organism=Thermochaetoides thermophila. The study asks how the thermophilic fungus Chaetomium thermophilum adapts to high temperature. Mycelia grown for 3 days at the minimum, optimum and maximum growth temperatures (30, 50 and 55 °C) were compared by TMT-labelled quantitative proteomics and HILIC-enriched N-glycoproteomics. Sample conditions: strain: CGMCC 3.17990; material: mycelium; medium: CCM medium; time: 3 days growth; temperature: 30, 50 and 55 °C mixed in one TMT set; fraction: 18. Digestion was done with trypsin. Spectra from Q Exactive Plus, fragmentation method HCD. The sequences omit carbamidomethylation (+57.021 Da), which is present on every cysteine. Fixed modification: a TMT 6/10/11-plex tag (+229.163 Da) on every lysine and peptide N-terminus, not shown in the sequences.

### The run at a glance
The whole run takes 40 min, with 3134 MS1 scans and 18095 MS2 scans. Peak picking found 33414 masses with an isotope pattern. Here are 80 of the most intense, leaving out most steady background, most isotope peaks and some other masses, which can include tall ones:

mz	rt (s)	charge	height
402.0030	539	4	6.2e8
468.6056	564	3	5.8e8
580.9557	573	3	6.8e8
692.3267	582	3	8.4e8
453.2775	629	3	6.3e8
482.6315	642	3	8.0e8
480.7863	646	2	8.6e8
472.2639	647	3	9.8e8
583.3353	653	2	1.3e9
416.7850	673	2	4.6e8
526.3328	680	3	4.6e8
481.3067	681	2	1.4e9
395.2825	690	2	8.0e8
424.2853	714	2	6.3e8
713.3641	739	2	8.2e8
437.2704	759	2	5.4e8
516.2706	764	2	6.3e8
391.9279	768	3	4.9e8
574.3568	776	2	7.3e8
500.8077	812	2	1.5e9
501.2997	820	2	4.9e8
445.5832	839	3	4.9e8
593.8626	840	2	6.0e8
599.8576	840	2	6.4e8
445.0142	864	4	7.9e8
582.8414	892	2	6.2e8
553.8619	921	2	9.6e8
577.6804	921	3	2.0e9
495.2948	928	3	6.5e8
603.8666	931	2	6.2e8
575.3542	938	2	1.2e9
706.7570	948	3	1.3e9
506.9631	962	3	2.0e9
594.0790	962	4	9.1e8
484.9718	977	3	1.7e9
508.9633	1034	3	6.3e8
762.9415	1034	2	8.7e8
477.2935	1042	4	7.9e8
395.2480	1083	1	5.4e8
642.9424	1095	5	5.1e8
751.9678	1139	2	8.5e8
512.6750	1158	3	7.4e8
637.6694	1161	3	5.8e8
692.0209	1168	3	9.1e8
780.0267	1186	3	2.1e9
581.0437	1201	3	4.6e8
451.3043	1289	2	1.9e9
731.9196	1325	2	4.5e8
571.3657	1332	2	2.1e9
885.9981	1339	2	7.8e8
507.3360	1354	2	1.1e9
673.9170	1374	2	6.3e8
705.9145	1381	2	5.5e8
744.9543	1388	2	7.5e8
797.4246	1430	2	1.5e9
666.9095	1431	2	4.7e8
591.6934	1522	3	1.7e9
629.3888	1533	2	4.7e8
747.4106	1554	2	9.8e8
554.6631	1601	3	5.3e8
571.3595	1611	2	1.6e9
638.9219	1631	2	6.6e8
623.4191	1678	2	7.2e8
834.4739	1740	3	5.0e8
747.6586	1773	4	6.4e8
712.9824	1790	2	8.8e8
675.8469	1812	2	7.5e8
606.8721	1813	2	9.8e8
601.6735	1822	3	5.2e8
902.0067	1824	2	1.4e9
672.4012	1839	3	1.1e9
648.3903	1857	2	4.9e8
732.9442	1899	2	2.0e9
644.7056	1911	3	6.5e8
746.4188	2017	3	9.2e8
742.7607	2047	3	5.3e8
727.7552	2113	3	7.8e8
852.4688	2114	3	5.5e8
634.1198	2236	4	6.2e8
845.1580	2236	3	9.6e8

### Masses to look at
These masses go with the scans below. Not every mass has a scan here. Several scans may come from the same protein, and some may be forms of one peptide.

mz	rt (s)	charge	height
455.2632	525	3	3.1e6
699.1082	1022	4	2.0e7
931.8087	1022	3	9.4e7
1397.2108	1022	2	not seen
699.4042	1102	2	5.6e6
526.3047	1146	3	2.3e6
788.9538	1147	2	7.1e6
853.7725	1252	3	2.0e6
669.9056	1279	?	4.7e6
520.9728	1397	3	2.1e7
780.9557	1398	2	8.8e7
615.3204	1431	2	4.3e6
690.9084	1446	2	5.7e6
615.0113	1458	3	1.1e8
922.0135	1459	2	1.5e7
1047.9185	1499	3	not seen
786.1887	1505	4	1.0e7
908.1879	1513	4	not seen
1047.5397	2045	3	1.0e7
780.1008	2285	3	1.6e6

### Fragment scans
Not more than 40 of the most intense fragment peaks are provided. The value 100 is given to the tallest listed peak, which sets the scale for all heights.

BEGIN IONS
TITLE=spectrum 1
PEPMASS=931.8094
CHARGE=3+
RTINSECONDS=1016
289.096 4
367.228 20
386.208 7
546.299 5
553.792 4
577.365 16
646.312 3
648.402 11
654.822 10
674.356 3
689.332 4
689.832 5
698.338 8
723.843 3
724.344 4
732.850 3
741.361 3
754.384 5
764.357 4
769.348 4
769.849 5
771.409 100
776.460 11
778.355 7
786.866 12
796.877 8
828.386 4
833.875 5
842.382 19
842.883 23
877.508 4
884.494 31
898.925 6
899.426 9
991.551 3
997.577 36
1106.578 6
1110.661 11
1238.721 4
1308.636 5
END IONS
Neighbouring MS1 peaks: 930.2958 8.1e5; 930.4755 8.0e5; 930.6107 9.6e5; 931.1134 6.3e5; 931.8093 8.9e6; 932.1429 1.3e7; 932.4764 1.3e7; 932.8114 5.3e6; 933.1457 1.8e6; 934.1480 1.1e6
Peak assignments: {"546.299": "y5", "674.356": "y6", "771.409": "y7", "386.208": "y7(2+)", "884.494": "y8", "997.577": "y9", "1110.661": "y10", "1238.721": "y11", "367.228": "b1", "577.365": "b3", "648.402": "b4", "776.460": "b5", "877.508": "b6", "991.551": "b7", "1106.578": "b8", "553.792": "b8(2+)", "1308.636": "b10", "654.822": "b10(2+)", "698.338": "b11(2+)", "778.355": "b12(2+)", "842.382": "b13(2+)", "898.925": "b14(2+)", "754.384": "y7-NH3", "646.312": "b10-NH3(2+)", "689.332": "b11-H2O(2+)", "769.348": "b12-H2O(2+)", "833.875": "b13-NH3(2+)", "289.096": "internal CQ", "689.832": "b11-H2O(2+)+i", "769.849": "b12-H2O(2+)+i", "842.883": "b13(2+)+i", "899.426": "b14(2+)+i"}
Candidates, best first:
1. HPIAQTNDSDSCQIIIPQSQVGR [0.99]

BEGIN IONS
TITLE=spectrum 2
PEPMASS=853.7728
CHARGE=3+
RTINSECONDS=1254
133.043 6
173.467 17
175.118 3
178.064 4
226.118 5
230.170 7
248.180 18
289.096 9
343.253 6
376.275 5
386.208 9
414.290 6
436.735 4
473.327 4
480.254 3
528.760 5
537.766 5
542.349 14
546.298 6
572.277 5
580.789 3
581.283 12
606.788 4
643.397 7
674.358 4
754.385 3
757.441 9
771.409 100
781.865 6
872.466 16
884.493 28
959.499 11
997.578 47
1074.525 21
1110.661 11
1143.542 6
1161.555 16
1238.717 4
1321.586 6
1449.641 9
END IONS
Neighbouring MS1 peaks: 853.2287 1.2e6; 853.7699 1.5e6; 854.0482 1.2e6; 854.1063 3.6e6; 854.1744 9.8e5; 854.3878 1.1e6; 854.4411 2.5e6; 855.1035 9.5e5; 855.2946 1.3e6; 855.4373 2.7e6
Relative to scan 1, the neutral mass is about 234.11 Da lighter. The peaks in common include that scan's y5, y6, y7, y7(2+), y8, y9, y10 and y11. Shifted by that mass: scan 1's b3 to 343.253 (b1 here), b4 to 414.290 (b2 here), b5 to 542.349 (b3 here), b6 to 643.397 (b4 here), b7 to 757.441 (b5 here).
Peak assignments: {"175.118": "y1", "546.298": "y5", "674.358": "y6", "771.409": "y7", "386.208": "y7(2+)", "884.493": "y8", "997.578": "y9", "1110.661": "y10", "1238.717": "y11", "343.253": "b1", "414.290": "b2", "542.349": "b3", "643.397": "b4", "757.441": "b5", "872.466": "b6", "959.499": "b7", "1074.525": "b8", "1161.555": "b9", "1321.586": "b10", "1449.641": "b11", "754.385": "y7-NH3", "1143.542": "b9-H2O", "226.118": "internal PQ", "289.096": "internal CQ", "133.043": "immonium C(cam)", "230.170": "tag ion"}
Candidates, best first:
1. IAQTNDSDSCQIIIPQSQVGR [0.99]

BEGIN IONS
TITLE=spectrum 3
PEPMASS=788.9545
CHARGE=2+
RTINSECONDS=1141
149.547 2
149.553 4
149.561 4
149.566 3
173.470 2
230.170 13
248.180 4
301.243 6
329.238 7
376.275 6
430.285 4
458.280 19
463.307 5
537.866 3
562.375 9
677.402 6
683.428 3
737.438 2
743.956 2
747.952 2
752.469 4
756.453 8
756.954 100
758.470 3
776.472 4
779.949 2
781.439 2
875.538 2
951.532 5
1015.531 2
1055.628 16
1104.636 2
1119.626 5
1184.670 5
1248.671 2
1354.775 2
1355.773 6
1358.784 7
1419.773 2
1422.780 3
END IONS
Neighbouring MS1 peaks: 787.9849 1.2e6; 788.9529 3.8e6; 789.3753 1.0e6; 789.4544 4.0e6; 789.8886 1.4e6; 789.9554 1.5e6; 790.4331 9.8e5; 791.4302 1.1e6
Peak assignments: {"376.275": "y1", "463.307": "y2", "562.375": "y3", "677.402": "y4", "776.472": "y5", "875.538": "y6", "1119.626": "y8", "1248.671": "y9", "329.238": "b1", "458.280": "b2", "1015.531": "b7", "1055.628": "y8-CH4SO", "1184.670": "y9-CH4SO", "737.438": "b5-CH4SO", "951.532": "b7-CH4SO", "301.243": "a1", "430.285": "a2", "756.954": "p-CH4SO(2+)", "779.949": "p-H2O(2+)", "230.170": "tag ion"}
Candidates, best first:
1. VEPM(ox)VVDVSK [0.99]

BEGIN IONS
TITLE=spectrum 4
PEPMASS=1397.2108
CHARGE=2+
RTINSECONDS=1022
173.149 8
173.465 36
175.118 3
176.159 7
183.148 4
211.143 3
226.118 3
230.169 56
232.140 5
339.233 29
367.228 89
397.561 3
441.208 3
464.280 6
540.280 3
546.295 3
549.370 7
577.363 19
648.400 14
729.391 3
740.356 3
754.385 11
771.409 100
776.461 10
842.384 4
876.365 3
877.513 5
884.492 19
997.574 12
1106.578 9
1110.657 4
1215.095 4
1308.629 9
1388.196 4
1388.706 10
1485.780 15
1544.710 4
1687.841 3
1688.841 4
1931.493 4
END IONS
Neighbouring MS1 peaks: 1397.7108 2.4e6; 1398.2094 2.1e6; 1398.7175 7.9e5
The same neutral mass as scan 1, at another charge and at about the same time. Shared peaks include scan 1's b8, b10, b13(2+), y5, y7, y8, y9 and y10.
Peak assignments: {"175.118": "y1", "232.140": "y2", "546.295": "y5", "771.409": "y7", "884.492": "y8", "997.574": "y9", "1110.657": "y10", "1485.780": "y13", "1687.841": "y15", "367.228": "b1", "464.280": "b2", "577.363": "b3", "648.400": "b4", "776.461": "b5", "877.513": "b6", "1106.578": "b8", "1308.629": "b10", "842.384": "b13(2+)", "754.385": "y7-NH3", "339.233": "a1", "549.370": "a3", "1388.196": "p-H2O(2+)", "1388.706": "p-NH3(2+)", "183.148": "internal PI-CO", "211.143": "internal PI", "226.118": "internal PQ", "441.208": "internal PQSQ", "540.280": "internal PQSQV", "230.169": "tag ion", "1688.841": "y15+i"}
Candidates, best first:
1. HPIAQTNDSDSCQIIIPQSQVGR [0.99]

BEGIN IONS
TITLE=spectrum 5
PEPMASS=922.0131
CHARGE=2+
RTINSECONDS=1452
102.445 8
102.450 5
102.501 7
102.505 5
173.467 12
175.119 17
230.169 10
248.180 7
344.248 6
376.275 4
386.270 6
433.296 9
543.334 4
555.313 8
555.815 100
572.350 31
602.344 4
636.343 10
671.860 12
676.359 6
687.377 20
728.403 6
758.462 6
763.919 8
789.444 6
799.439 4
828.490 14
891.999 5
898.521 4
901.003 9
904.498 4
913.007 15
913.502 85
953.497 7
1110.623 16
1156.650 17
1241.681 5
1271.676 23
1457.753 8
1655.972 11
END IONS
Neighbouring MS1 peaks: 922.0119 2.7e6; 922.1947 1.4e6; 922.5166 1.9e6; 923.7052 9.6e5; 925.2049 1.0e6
Peak assignments: {"175.119": "y1", "572.350": "y6", "687.377": "y7", "1241.681": "y12", "1457.753": "y14", "386.270": "b1", "602.344": "b3", "1156.650": "b8", "1271.676": "b9", "636.343": "b9(2+)", "671.860": "b10(2+)", "728.403": "b11(2+)", "763.919": "b12(2+)", "799.439": "b13(2+)", "913.007": "p-H2O(2+)", "913.502": "p-NH3(2+)", "230.169": "tag ion"}
Candidates, best first:
1. RSELVNIDDAIAAAR [0.99]

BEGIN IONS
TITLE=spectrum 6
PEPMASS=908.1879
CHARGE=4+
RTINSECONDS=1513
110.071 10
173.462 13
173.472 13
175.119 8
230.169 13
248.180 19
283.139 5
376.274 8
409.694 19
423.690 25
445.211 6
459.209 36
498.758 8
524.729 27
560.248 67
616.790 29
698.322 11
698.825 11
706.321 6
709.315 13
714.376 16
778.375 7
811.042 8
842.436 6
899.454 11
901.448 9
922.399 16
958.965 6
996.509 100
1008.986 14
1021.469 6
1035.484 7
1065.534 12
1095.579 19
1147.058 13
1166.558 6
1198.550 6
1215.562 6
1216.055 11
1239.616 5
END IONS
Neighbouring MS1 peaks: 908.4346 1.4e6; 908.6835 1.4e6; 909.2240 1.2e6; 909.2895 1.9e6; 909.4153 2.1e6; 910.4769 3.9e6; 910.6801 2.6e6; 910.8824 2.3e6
Peak assignments: {"175.119": "y1", "709.315": "b4", "423.690": "b5(2+)", "459.209": "b6(2+)", "524.729": "b7(2+)", "560.248": "b8(2+)", "616.790": "b9(2+)", "698.322": "b10(2+)", "283.139": "internal PGGA", "110.071": "immonium H", "230.169": "tag ion", "698.825": "b10(2+)+i"}
Candidates, best first:
1. DFCGHAMALYLTDDYM(ox)DVPGGAPEAIERLR with an M+1 precursor [0.85]

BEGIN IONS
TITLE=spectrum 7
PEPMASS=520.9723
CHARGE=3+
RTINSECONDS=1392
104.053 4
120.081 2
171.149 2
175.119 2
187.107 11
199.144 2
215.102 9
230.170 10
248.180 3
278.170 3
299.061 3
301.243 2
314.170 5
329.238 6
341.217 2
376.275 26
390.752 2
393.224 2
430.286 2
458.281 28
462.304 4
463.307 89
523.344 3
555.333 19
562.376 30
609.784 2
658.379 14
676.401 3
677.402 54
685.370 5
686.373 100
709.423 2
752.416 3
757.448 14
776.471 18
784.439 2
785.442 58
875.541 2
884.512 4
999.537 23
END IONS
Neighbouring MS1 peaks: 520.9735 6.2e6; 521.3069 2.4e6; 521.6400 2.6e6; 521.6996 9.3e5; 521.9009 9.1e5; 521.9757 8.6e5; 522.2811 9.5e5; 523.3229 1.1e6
Against scan 3, this peptide measures about 16.00 Da lighter. The peaks in common include that scan's b1, b2, y1, y2, y3, y4, y5 and y6. Moved by the same mass: scan 3's b7 to 999.537.
Peak assignments: {"376.275": "y1", "463.307": "y2", "562.376": "y3", "677.402": "y4", "776.471": "y5", "875.541": "y6", "329.238": "b1", "458.281": "b2", "555.333": "b3", "686.373": "b4", "785.442": "b5", "884.512": "b6", "999.537": "b7", "301.243": "a1", "430.286": "a2", "658.379": "a4", "757.448": "a5", "171.149": "internal VV-CO", "187.107": "internal VS", "199.144": "internal VV", "215.102": "internal VD", "314.170": "internal VVD", "104.053": "immonium M", "230.170": "tag ion"}
Candidates, best first:
1. VEPMVVDVSK [0.99]

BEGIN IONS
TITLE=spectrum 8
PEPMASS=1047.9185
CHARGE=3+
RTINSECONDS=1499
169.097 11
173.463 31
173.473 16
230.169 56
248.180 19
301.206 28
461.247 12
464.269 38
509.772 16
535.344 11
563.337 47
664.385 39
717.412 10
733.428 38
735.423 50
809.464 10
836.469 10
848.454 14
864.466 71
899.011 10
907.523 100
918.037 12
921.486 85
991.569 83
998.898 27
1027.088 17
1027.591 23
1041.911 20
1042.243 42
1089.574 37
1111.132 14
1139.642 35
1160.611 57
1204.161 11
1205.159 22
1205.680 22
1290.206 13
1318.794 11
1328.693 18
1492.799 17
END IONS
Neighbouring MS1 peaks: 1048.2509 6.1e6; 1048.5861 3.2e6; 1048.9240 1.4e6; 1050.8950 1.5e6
Peak assignments: {"733.428": "y4", "848.454": "y5", "1318.794": "y7", "809.464": "y10(2+)", "907.523": "y12(2+)", "991.569": "y14(2+)", "1027.088": "y15(2+)", "1111.132": "y17(2+)", "1139.642": "y18(2+)", "1204.161": "y19(2+)", "1290.206": "y21(2+)", "301.206": "b1", "464.269": "b2", "563.337": "b3", "664.385": "b4", "735.423": "b5", "864.466": "b6", "921.486": "b7", "1089.574": "b9", "1160.611": "b10", "1328.693": "b12", "1205.159": "b20(2+)", "899.011": "y12-NH3(2+)", "717.412": "b5-H2O", "535.344": "a3", "836.469": "a6", "1041.911": "p-H2O(3+)", "1042.243": "p-NH3(3+)", "169.097": "internal PA", "230.169": "tag ion", "1027.591": "y15(2+)+i"}
Candidates, best first:
1. AYVTAEGPAAPAPVNNALKDKLDE [0.99]

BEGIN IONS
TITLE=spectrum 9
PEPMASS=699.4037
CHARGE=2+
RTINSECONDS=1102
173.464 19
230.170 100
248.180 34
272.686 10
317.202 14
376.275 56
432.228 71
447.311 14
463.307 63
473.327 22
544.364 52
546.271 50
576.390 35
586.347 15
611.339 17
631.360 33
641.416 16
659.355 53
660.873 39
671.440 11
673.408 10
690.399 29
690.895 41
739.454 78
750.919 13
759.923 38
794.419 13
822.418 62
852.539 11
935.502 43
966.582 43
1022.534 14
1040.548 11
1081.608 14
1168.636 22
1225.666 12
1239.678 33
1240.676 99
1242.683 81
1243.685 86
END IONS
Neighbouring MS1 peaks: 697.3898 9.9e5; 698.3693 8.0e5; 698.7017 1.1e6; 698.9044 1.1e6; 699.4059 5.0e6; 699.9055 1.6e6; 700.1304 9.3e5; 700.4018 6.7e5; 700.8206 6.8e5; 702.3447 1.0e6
Peak assignments: {"376.275": "y1", "463.307": "y2", "576.390": "y3", "739.454": "y4", "852.539": "y5", "966.582": "y6", "1081.608": "y7", "317.202": "b1", "432.228": "b2", "546.271": "b3", "659.355": "b4", "822.418": "b5", "935.502": "b6", "1022.534": "b7", "631.360": "a4", "794.419": "a5", "690.399": "p-H2O(2+)", "690.895": "p-NH3(2+)", "230.170": "tag ion"}
Candidates, best first:
1. SDNIYISK [0.99]

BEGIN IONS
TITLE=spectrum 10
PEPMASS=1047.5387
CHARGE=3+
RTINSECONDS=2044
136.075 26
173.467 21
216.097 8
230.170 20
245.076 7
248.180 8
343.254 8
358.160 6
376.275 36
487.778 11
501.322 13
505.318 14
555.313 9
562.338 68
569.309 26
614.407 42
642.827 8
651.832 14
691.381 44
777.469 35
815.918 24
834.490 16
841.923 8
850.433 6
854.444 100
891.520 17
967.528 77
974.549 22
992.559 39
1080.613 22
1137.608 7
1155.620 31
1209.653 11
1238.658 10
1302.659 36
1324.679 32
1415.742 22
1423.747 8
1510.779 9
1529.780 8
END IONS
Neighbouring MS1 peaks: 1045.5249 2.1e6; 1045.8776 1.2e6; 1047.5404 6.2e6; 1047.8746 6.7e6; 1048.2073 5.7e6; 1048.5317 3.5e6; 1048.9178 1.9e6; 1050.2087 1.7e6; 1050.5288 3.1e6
Peak assignments: {"376.275": "y1", "505.318": "y2", "562.338": "y3", "691.381": "y4", "854.444": "y5", "967.528": "y6", "1080.613": "y7", "1209.653": "y8", "1324.679": "y9", "1423.747": "y10", "1510.779": "y11", "343.254": "b1", "501.322": "b3", "614.407": "b4", "777.469": "b5", "834.490": "b6", "891.520": "b7", "992.559": "b8", "1155.620": "b9", "1302.659": "b10", "1415.742": "b11", "1529.780": "b12", "974.549": "b8-H2O", "1137.608": "b9-H2O", "1238.658": "b10-CH4SO", "216.097": "internal NT", "245.076": "internal DE", "358.160": "internal DEI", "136.075": "immonium Y", "230.170": "tag ion"}
Candidates, best first:
1. LSAIYGGTYM(ox)LNTSVDEIIYEGEK [0.99]

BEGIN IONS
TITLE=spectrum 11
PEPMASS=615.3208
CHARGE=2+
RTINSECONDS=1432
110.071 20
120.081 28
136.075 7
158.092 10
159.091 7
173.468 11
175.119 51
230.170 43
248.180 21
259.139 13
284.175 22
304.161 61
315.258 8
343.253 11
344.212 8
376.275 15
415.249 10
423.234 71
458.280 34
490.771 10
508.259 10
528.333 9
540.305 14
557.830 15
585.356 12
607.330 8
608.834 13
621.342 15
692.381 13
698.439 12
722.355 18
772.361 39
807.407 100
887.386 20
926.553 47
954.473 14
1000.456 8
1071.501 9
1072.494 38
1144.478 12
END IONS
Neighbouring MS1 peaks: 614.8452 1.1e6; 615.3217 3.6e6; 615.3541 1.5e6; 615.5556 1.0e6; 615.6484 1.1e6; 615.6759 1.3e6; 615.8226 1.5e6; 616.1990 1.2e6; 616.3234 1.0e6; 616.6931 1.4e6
Peak assignments: {"175.119": "y1", "423.234": "y3", "772.361": "y6", "887.386": "y7", "343.253": "b1", "458.280": "b2", "621.342": "b3", "692.381": "b4", "807.407": "b5", "954.473": "b6", "158.092": "y1-NH3", "259.139": "y2-NH3", "315.258": "a1", "120.081": "immonium F", "136.075": "immonium Y", "230.170": "tag ion"}
Candidates, best first:
1. LDYADFTR [0.99]

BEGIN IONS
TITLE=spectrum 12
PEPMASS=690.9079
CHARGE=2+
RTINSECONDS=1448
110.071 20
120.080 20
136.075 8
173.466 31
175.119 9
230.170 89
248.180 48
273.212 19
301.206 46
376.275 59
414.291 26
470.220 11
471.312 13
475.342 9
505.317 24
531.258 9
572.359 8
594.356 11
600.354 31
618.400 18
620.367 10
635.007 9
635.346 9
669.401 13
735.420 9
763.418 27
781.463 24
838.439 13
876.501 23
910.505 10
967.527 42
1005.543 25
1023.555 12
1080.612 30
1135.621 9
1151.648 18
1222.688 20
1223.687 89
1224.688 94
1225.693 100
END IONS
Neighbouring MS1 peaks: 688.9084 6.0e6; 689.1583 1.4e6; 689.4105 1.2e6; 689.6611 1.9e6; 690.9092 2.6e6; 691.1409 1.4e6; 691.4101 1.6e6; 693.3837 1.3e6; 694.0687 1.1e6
Peak assignments: {"376.275": "y1", "505.317": "y2", "618.400": "y3", "781.463": "y4", "910.505": "y5", "967.527": "y6", "1080.612": "y7", "301.206": "b1", "414.291": "b2", "471.312": "b3", "600.354": "b4", "763.418": "b5", "876.501": "b6", "1005.543": "b7", "273.212": "a1", "572.359": "a4", "735.420": "a5", "136.075": "immonium Y", "230.170": "tag ion"}
Candidates, best first:
1. ALGEYLEK [0.99]

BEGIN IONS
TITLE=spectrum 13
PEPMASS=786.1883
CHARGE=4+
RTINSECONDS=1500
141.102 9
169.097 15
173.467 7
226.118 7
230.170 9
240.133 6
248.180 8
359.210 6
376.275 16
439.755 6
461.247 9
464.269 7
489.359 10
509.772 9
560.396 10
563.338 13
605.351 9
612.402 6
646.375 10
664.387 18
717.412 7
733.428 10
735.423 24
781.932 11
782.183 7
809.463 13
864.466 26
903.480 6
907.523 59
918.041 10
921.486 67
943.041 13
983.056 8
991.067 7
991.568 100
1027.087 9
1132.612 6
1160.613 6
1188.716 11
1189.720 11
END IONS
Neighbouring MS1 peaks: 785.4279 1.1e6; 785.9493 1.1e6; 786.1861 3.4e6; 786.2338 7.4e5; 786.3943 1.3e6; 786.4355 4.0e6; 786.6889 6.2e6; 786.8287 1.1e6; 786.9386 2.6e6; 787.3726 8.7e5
The same neutral mass as scan 8, at another charge and at about the same time. Recurring here: scan 8's b6, b7, b10, y4, y10(2+), y12(2+), y14(2+) and y15(2+).
Peak assignments: {"733.428": "y4", "809.463": "y10(2+)", "907.523": "y12(2+)", "605.351": "y12(3+)", "943.041": "y13(2+)", "991.568": "y14(2+)", "1027.087": "y15(2+)", "464.269": "b2", "563.338": "b3", "664.387": "b4", "735.423": "b5", "864.466": "b6", "921.486": "b7", "1160.613": "b10", "983.056": "y14-NH3(2+)", "646.375": "b4-H2O", "717.412": "b5-H2O", "903.480": "b7-H2O", "1132.612": "a10", "781.932": "p-NH3(4+)", "141.102": "internal PA-CO", "169.097": "internal PA", "226.118": "internal GPA", "240.133": "internal PAA", "230.170": "tag ion", "782.183": "p-NH3(4+)+i"}
Candidates, best first:
1. AYVTAEGPAAPAPVNNALKDKLDE [0.99]

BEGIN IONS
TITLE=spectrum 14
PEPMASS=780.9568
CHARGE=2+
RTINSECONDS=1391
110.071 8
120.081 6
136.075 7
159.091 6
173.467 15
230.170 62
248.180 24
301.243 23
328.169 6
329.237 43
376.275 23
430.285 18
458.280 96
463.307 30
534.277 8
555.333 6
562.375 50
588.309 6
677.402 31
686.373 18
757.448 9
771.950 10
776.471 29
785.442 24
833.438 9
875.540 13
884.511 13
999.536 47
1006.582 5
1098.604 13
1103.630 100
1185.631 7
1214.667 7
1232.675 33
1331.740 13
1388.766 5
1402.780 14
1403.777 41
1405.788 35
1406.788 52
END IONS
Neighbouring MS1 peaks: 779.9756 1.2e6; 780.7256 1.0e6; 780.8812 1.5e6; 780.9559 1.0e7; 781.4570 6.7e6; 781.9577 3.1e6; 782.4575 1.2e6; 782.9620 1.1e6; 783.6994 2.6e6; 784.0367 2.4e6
The same neutral mass as scan 7, in a different charge state and at about the same time. Shared peaks include that scan's b6, b7, y1, y2, y3, y4, y5 and y6.
Peak assignments: {"376.275": "y1", "463.307": "y2", "562.375": "y3", "677.402": "y4", "776.471": "y5", "875.540": "y6", "1006.582": "y7", "1103.630": "y8", "1232.675": "y9", "329.237": "b1", "458.280": "b2", "555.333": "b3", "686.373": "b4", "785.442": "b5", "884.511": "b6", "999.536": "b7", "1098.604": "b8", "1185.631": "b9", "1214.667": "y9-H2O", "301.243": "a1", "430.285": "a2", "757.448": "a5", "771.950": "p-H2O(2+)", "328.169": "internal PMV", "230.170": "tag ion"}
Candidates, best first:
1. VEPMVVDVSK [0.99]

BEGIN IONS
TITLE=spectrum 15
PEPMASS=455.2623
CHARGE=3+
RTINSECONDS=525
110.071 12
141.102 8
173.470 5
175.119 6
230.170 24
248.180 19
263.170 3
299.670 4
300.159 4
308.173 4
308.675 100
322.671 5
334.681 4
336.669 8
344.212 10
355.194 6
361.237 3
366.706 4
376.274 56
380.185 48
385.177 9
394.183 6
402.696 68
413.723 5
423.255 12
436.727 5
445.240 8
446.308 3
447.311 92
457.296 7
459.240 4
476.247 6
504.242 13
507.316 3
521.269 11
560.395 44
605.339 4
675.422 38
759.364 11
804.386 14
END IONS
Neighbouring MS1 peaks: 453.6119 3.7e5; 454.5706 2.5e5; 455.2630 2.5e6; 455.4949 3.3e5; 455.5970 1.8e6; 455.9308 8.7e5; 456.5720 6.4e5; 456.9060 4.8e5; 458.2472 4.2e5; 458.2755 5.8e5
Peak assignments: {"376.274": "y1", "447.311": "y2", "560.395": "y3", "804.386": "b4", "402.696": "b4(2+)", "459.240": "b5(2+)", "394.183": "b4-NH3(2+)", "230.170": "tag ion"}
Candidates, best first:
1. RCEELAK [0.55]

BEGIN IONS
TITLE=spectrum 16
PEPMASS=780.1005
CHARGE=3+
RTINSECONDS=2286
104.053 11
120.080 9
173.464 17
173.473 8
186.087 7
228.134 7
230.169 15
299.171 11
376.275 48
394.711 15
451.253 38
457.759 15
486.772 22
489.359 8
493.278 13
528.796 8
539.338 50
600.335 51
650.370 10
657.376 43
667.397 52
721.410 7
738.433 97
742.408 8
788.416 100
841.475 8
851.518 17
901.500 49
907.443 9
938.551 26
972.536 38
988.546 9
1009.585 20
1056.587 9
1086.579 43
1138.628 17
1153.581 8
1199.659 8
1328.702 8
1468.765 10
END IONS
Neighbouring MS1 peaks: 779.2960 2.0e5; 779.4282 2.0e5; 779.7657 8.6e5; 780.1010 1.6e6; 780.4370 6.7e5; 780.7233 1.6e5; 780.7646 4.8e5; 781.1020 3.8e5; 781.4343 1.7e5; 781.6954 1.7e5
Peak assignments: {"376.275": "y1", "539.338": "y2", "667.397": "y3", "738.433": "y4", "851.518": "y5", "938.551": "y6", "1009.585": "y7", "1138.628": "y8", "657.376": "b4", "788.416": "b5", "901.500": "b6", "972.536": "b7", "1086.579": "b8", "1199.659": "b9", "1328.702": "b10", "650.370": "y3-NH3", "721.410": "y4-NH3", "1468.765": "b12-H2O", "186.087": "internal AN", "228.134": "internal NL", "299.171": "internal IAN", "104.053": "immonium M", "230.169": "tag ion"}
Candidates, best first:
1. AVEQMIANLEASIAQYK with an M+1 precursor [0.99]

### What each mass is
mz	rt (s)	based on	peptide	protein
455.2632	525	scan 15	RCEELAK (uncertain)	-
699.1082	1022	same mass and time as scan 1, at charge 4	HPIAQTNDSDSCQIIIPQSQVGR	Rab GDP dissociation inhibitor (G0S8F2)
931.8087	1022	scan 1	HPIAQTNDSDSCQIIIPQSQVGR	Rab GDP dissociation inhibitor (G0S8F2)
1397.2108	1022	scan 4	HPIAQTNDSDSCQIIIPQSQVGR	Rab GDP dissociation inhibitor (G0S8F2)
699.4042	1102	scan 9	SDNIYISK	Rab GDP dissociation inhibitor (G0S8F2)
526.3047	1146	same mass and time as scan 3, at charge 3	VEPM(ox)VVDVSK	Putative short-chain protein (G0S0P8)
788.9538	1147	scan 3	VEPM(ox)VVDVSK	Putative short-chain protein (G0S0P8)
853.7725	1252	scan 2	IAQTNDSDSCQIIIPQSQVGR	Rab GDP dissociation inhibitor (G0S8F2)
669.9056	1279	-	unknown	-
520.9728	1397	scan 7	VEPMVVDVSK	Putative short-chain protein (G0S0P8)
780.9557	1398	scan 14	VEPMVVDVSK	Putative short-chain protein (G0S0P8)
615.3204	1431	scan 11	LDYADFTR	Dynein heavy chain, cytoplasmic (G0S3U5)
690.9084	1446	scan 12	ALGEYLEK	Dynein heavy chain, cytoplasmic (G0S3U5)
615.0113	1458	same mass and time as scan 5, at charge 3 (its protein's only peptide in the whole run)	RSELVNIDDAIAAAR	Glucanase (G0SAE6) (rests on one peptide)
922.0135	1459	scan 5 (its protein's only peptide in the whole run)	RSELVNIDDAIAAAR	Glucanase (G0SAE6) (rests on one peptide)
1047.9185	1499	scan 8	AYVTAEGPAAPAPVNNALKDKLDE	Putative short-chain protein (G0S0P8)
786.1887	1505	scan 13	AYVTAEGPAAPAPVNNALKDKLDE	Putative short-chain protein (G0S0P8)
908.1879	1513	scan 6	DFCGHAMALYLTDDYM(ox)DVPGGAPEAIERLR with an M+1 precursor	Rab GDP dissociation inhibitor (G0S8F2)
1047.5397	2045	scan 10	LSAIYGGTYM(ox)LNTSVDEIIYEGEK	Rab GDP dissociation inhibitor (G0S8F2)
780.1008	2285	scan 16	AVEQMIANLEASIAQYK with an M+1 precursor	Dynein heavy chain, cytoplasmic (G0S3U5)

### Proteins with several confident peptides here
- Scans 1, 2, 4, 6, 9 and 10: 5 peptides of Rab GDP dissociation inhibitor (CTHT_0029670, G0S8F2, Chaetomium thermophilum). These scans cover residues 193-222, 253-276, 326-348 and 417-424 of its 465 residues.
- Scans 3, 7, 8, 13 and 14: 2 peptides of Putative short-chain protein (CTHT_0010790, G0S0P8, Chaetomium thermophilum). These scans cover residues 64-73 and 262-285 of its 285 residues.
- Scans 11, 12 and 16: 3 peptides of Dynein heavy chain, cytoplasmic (CTHT_0038920, G0S3U5, Chaetomium thermophilum). These scans cover residues 440-447, 1704-1711 and 3511-3527 of its 4413 residues.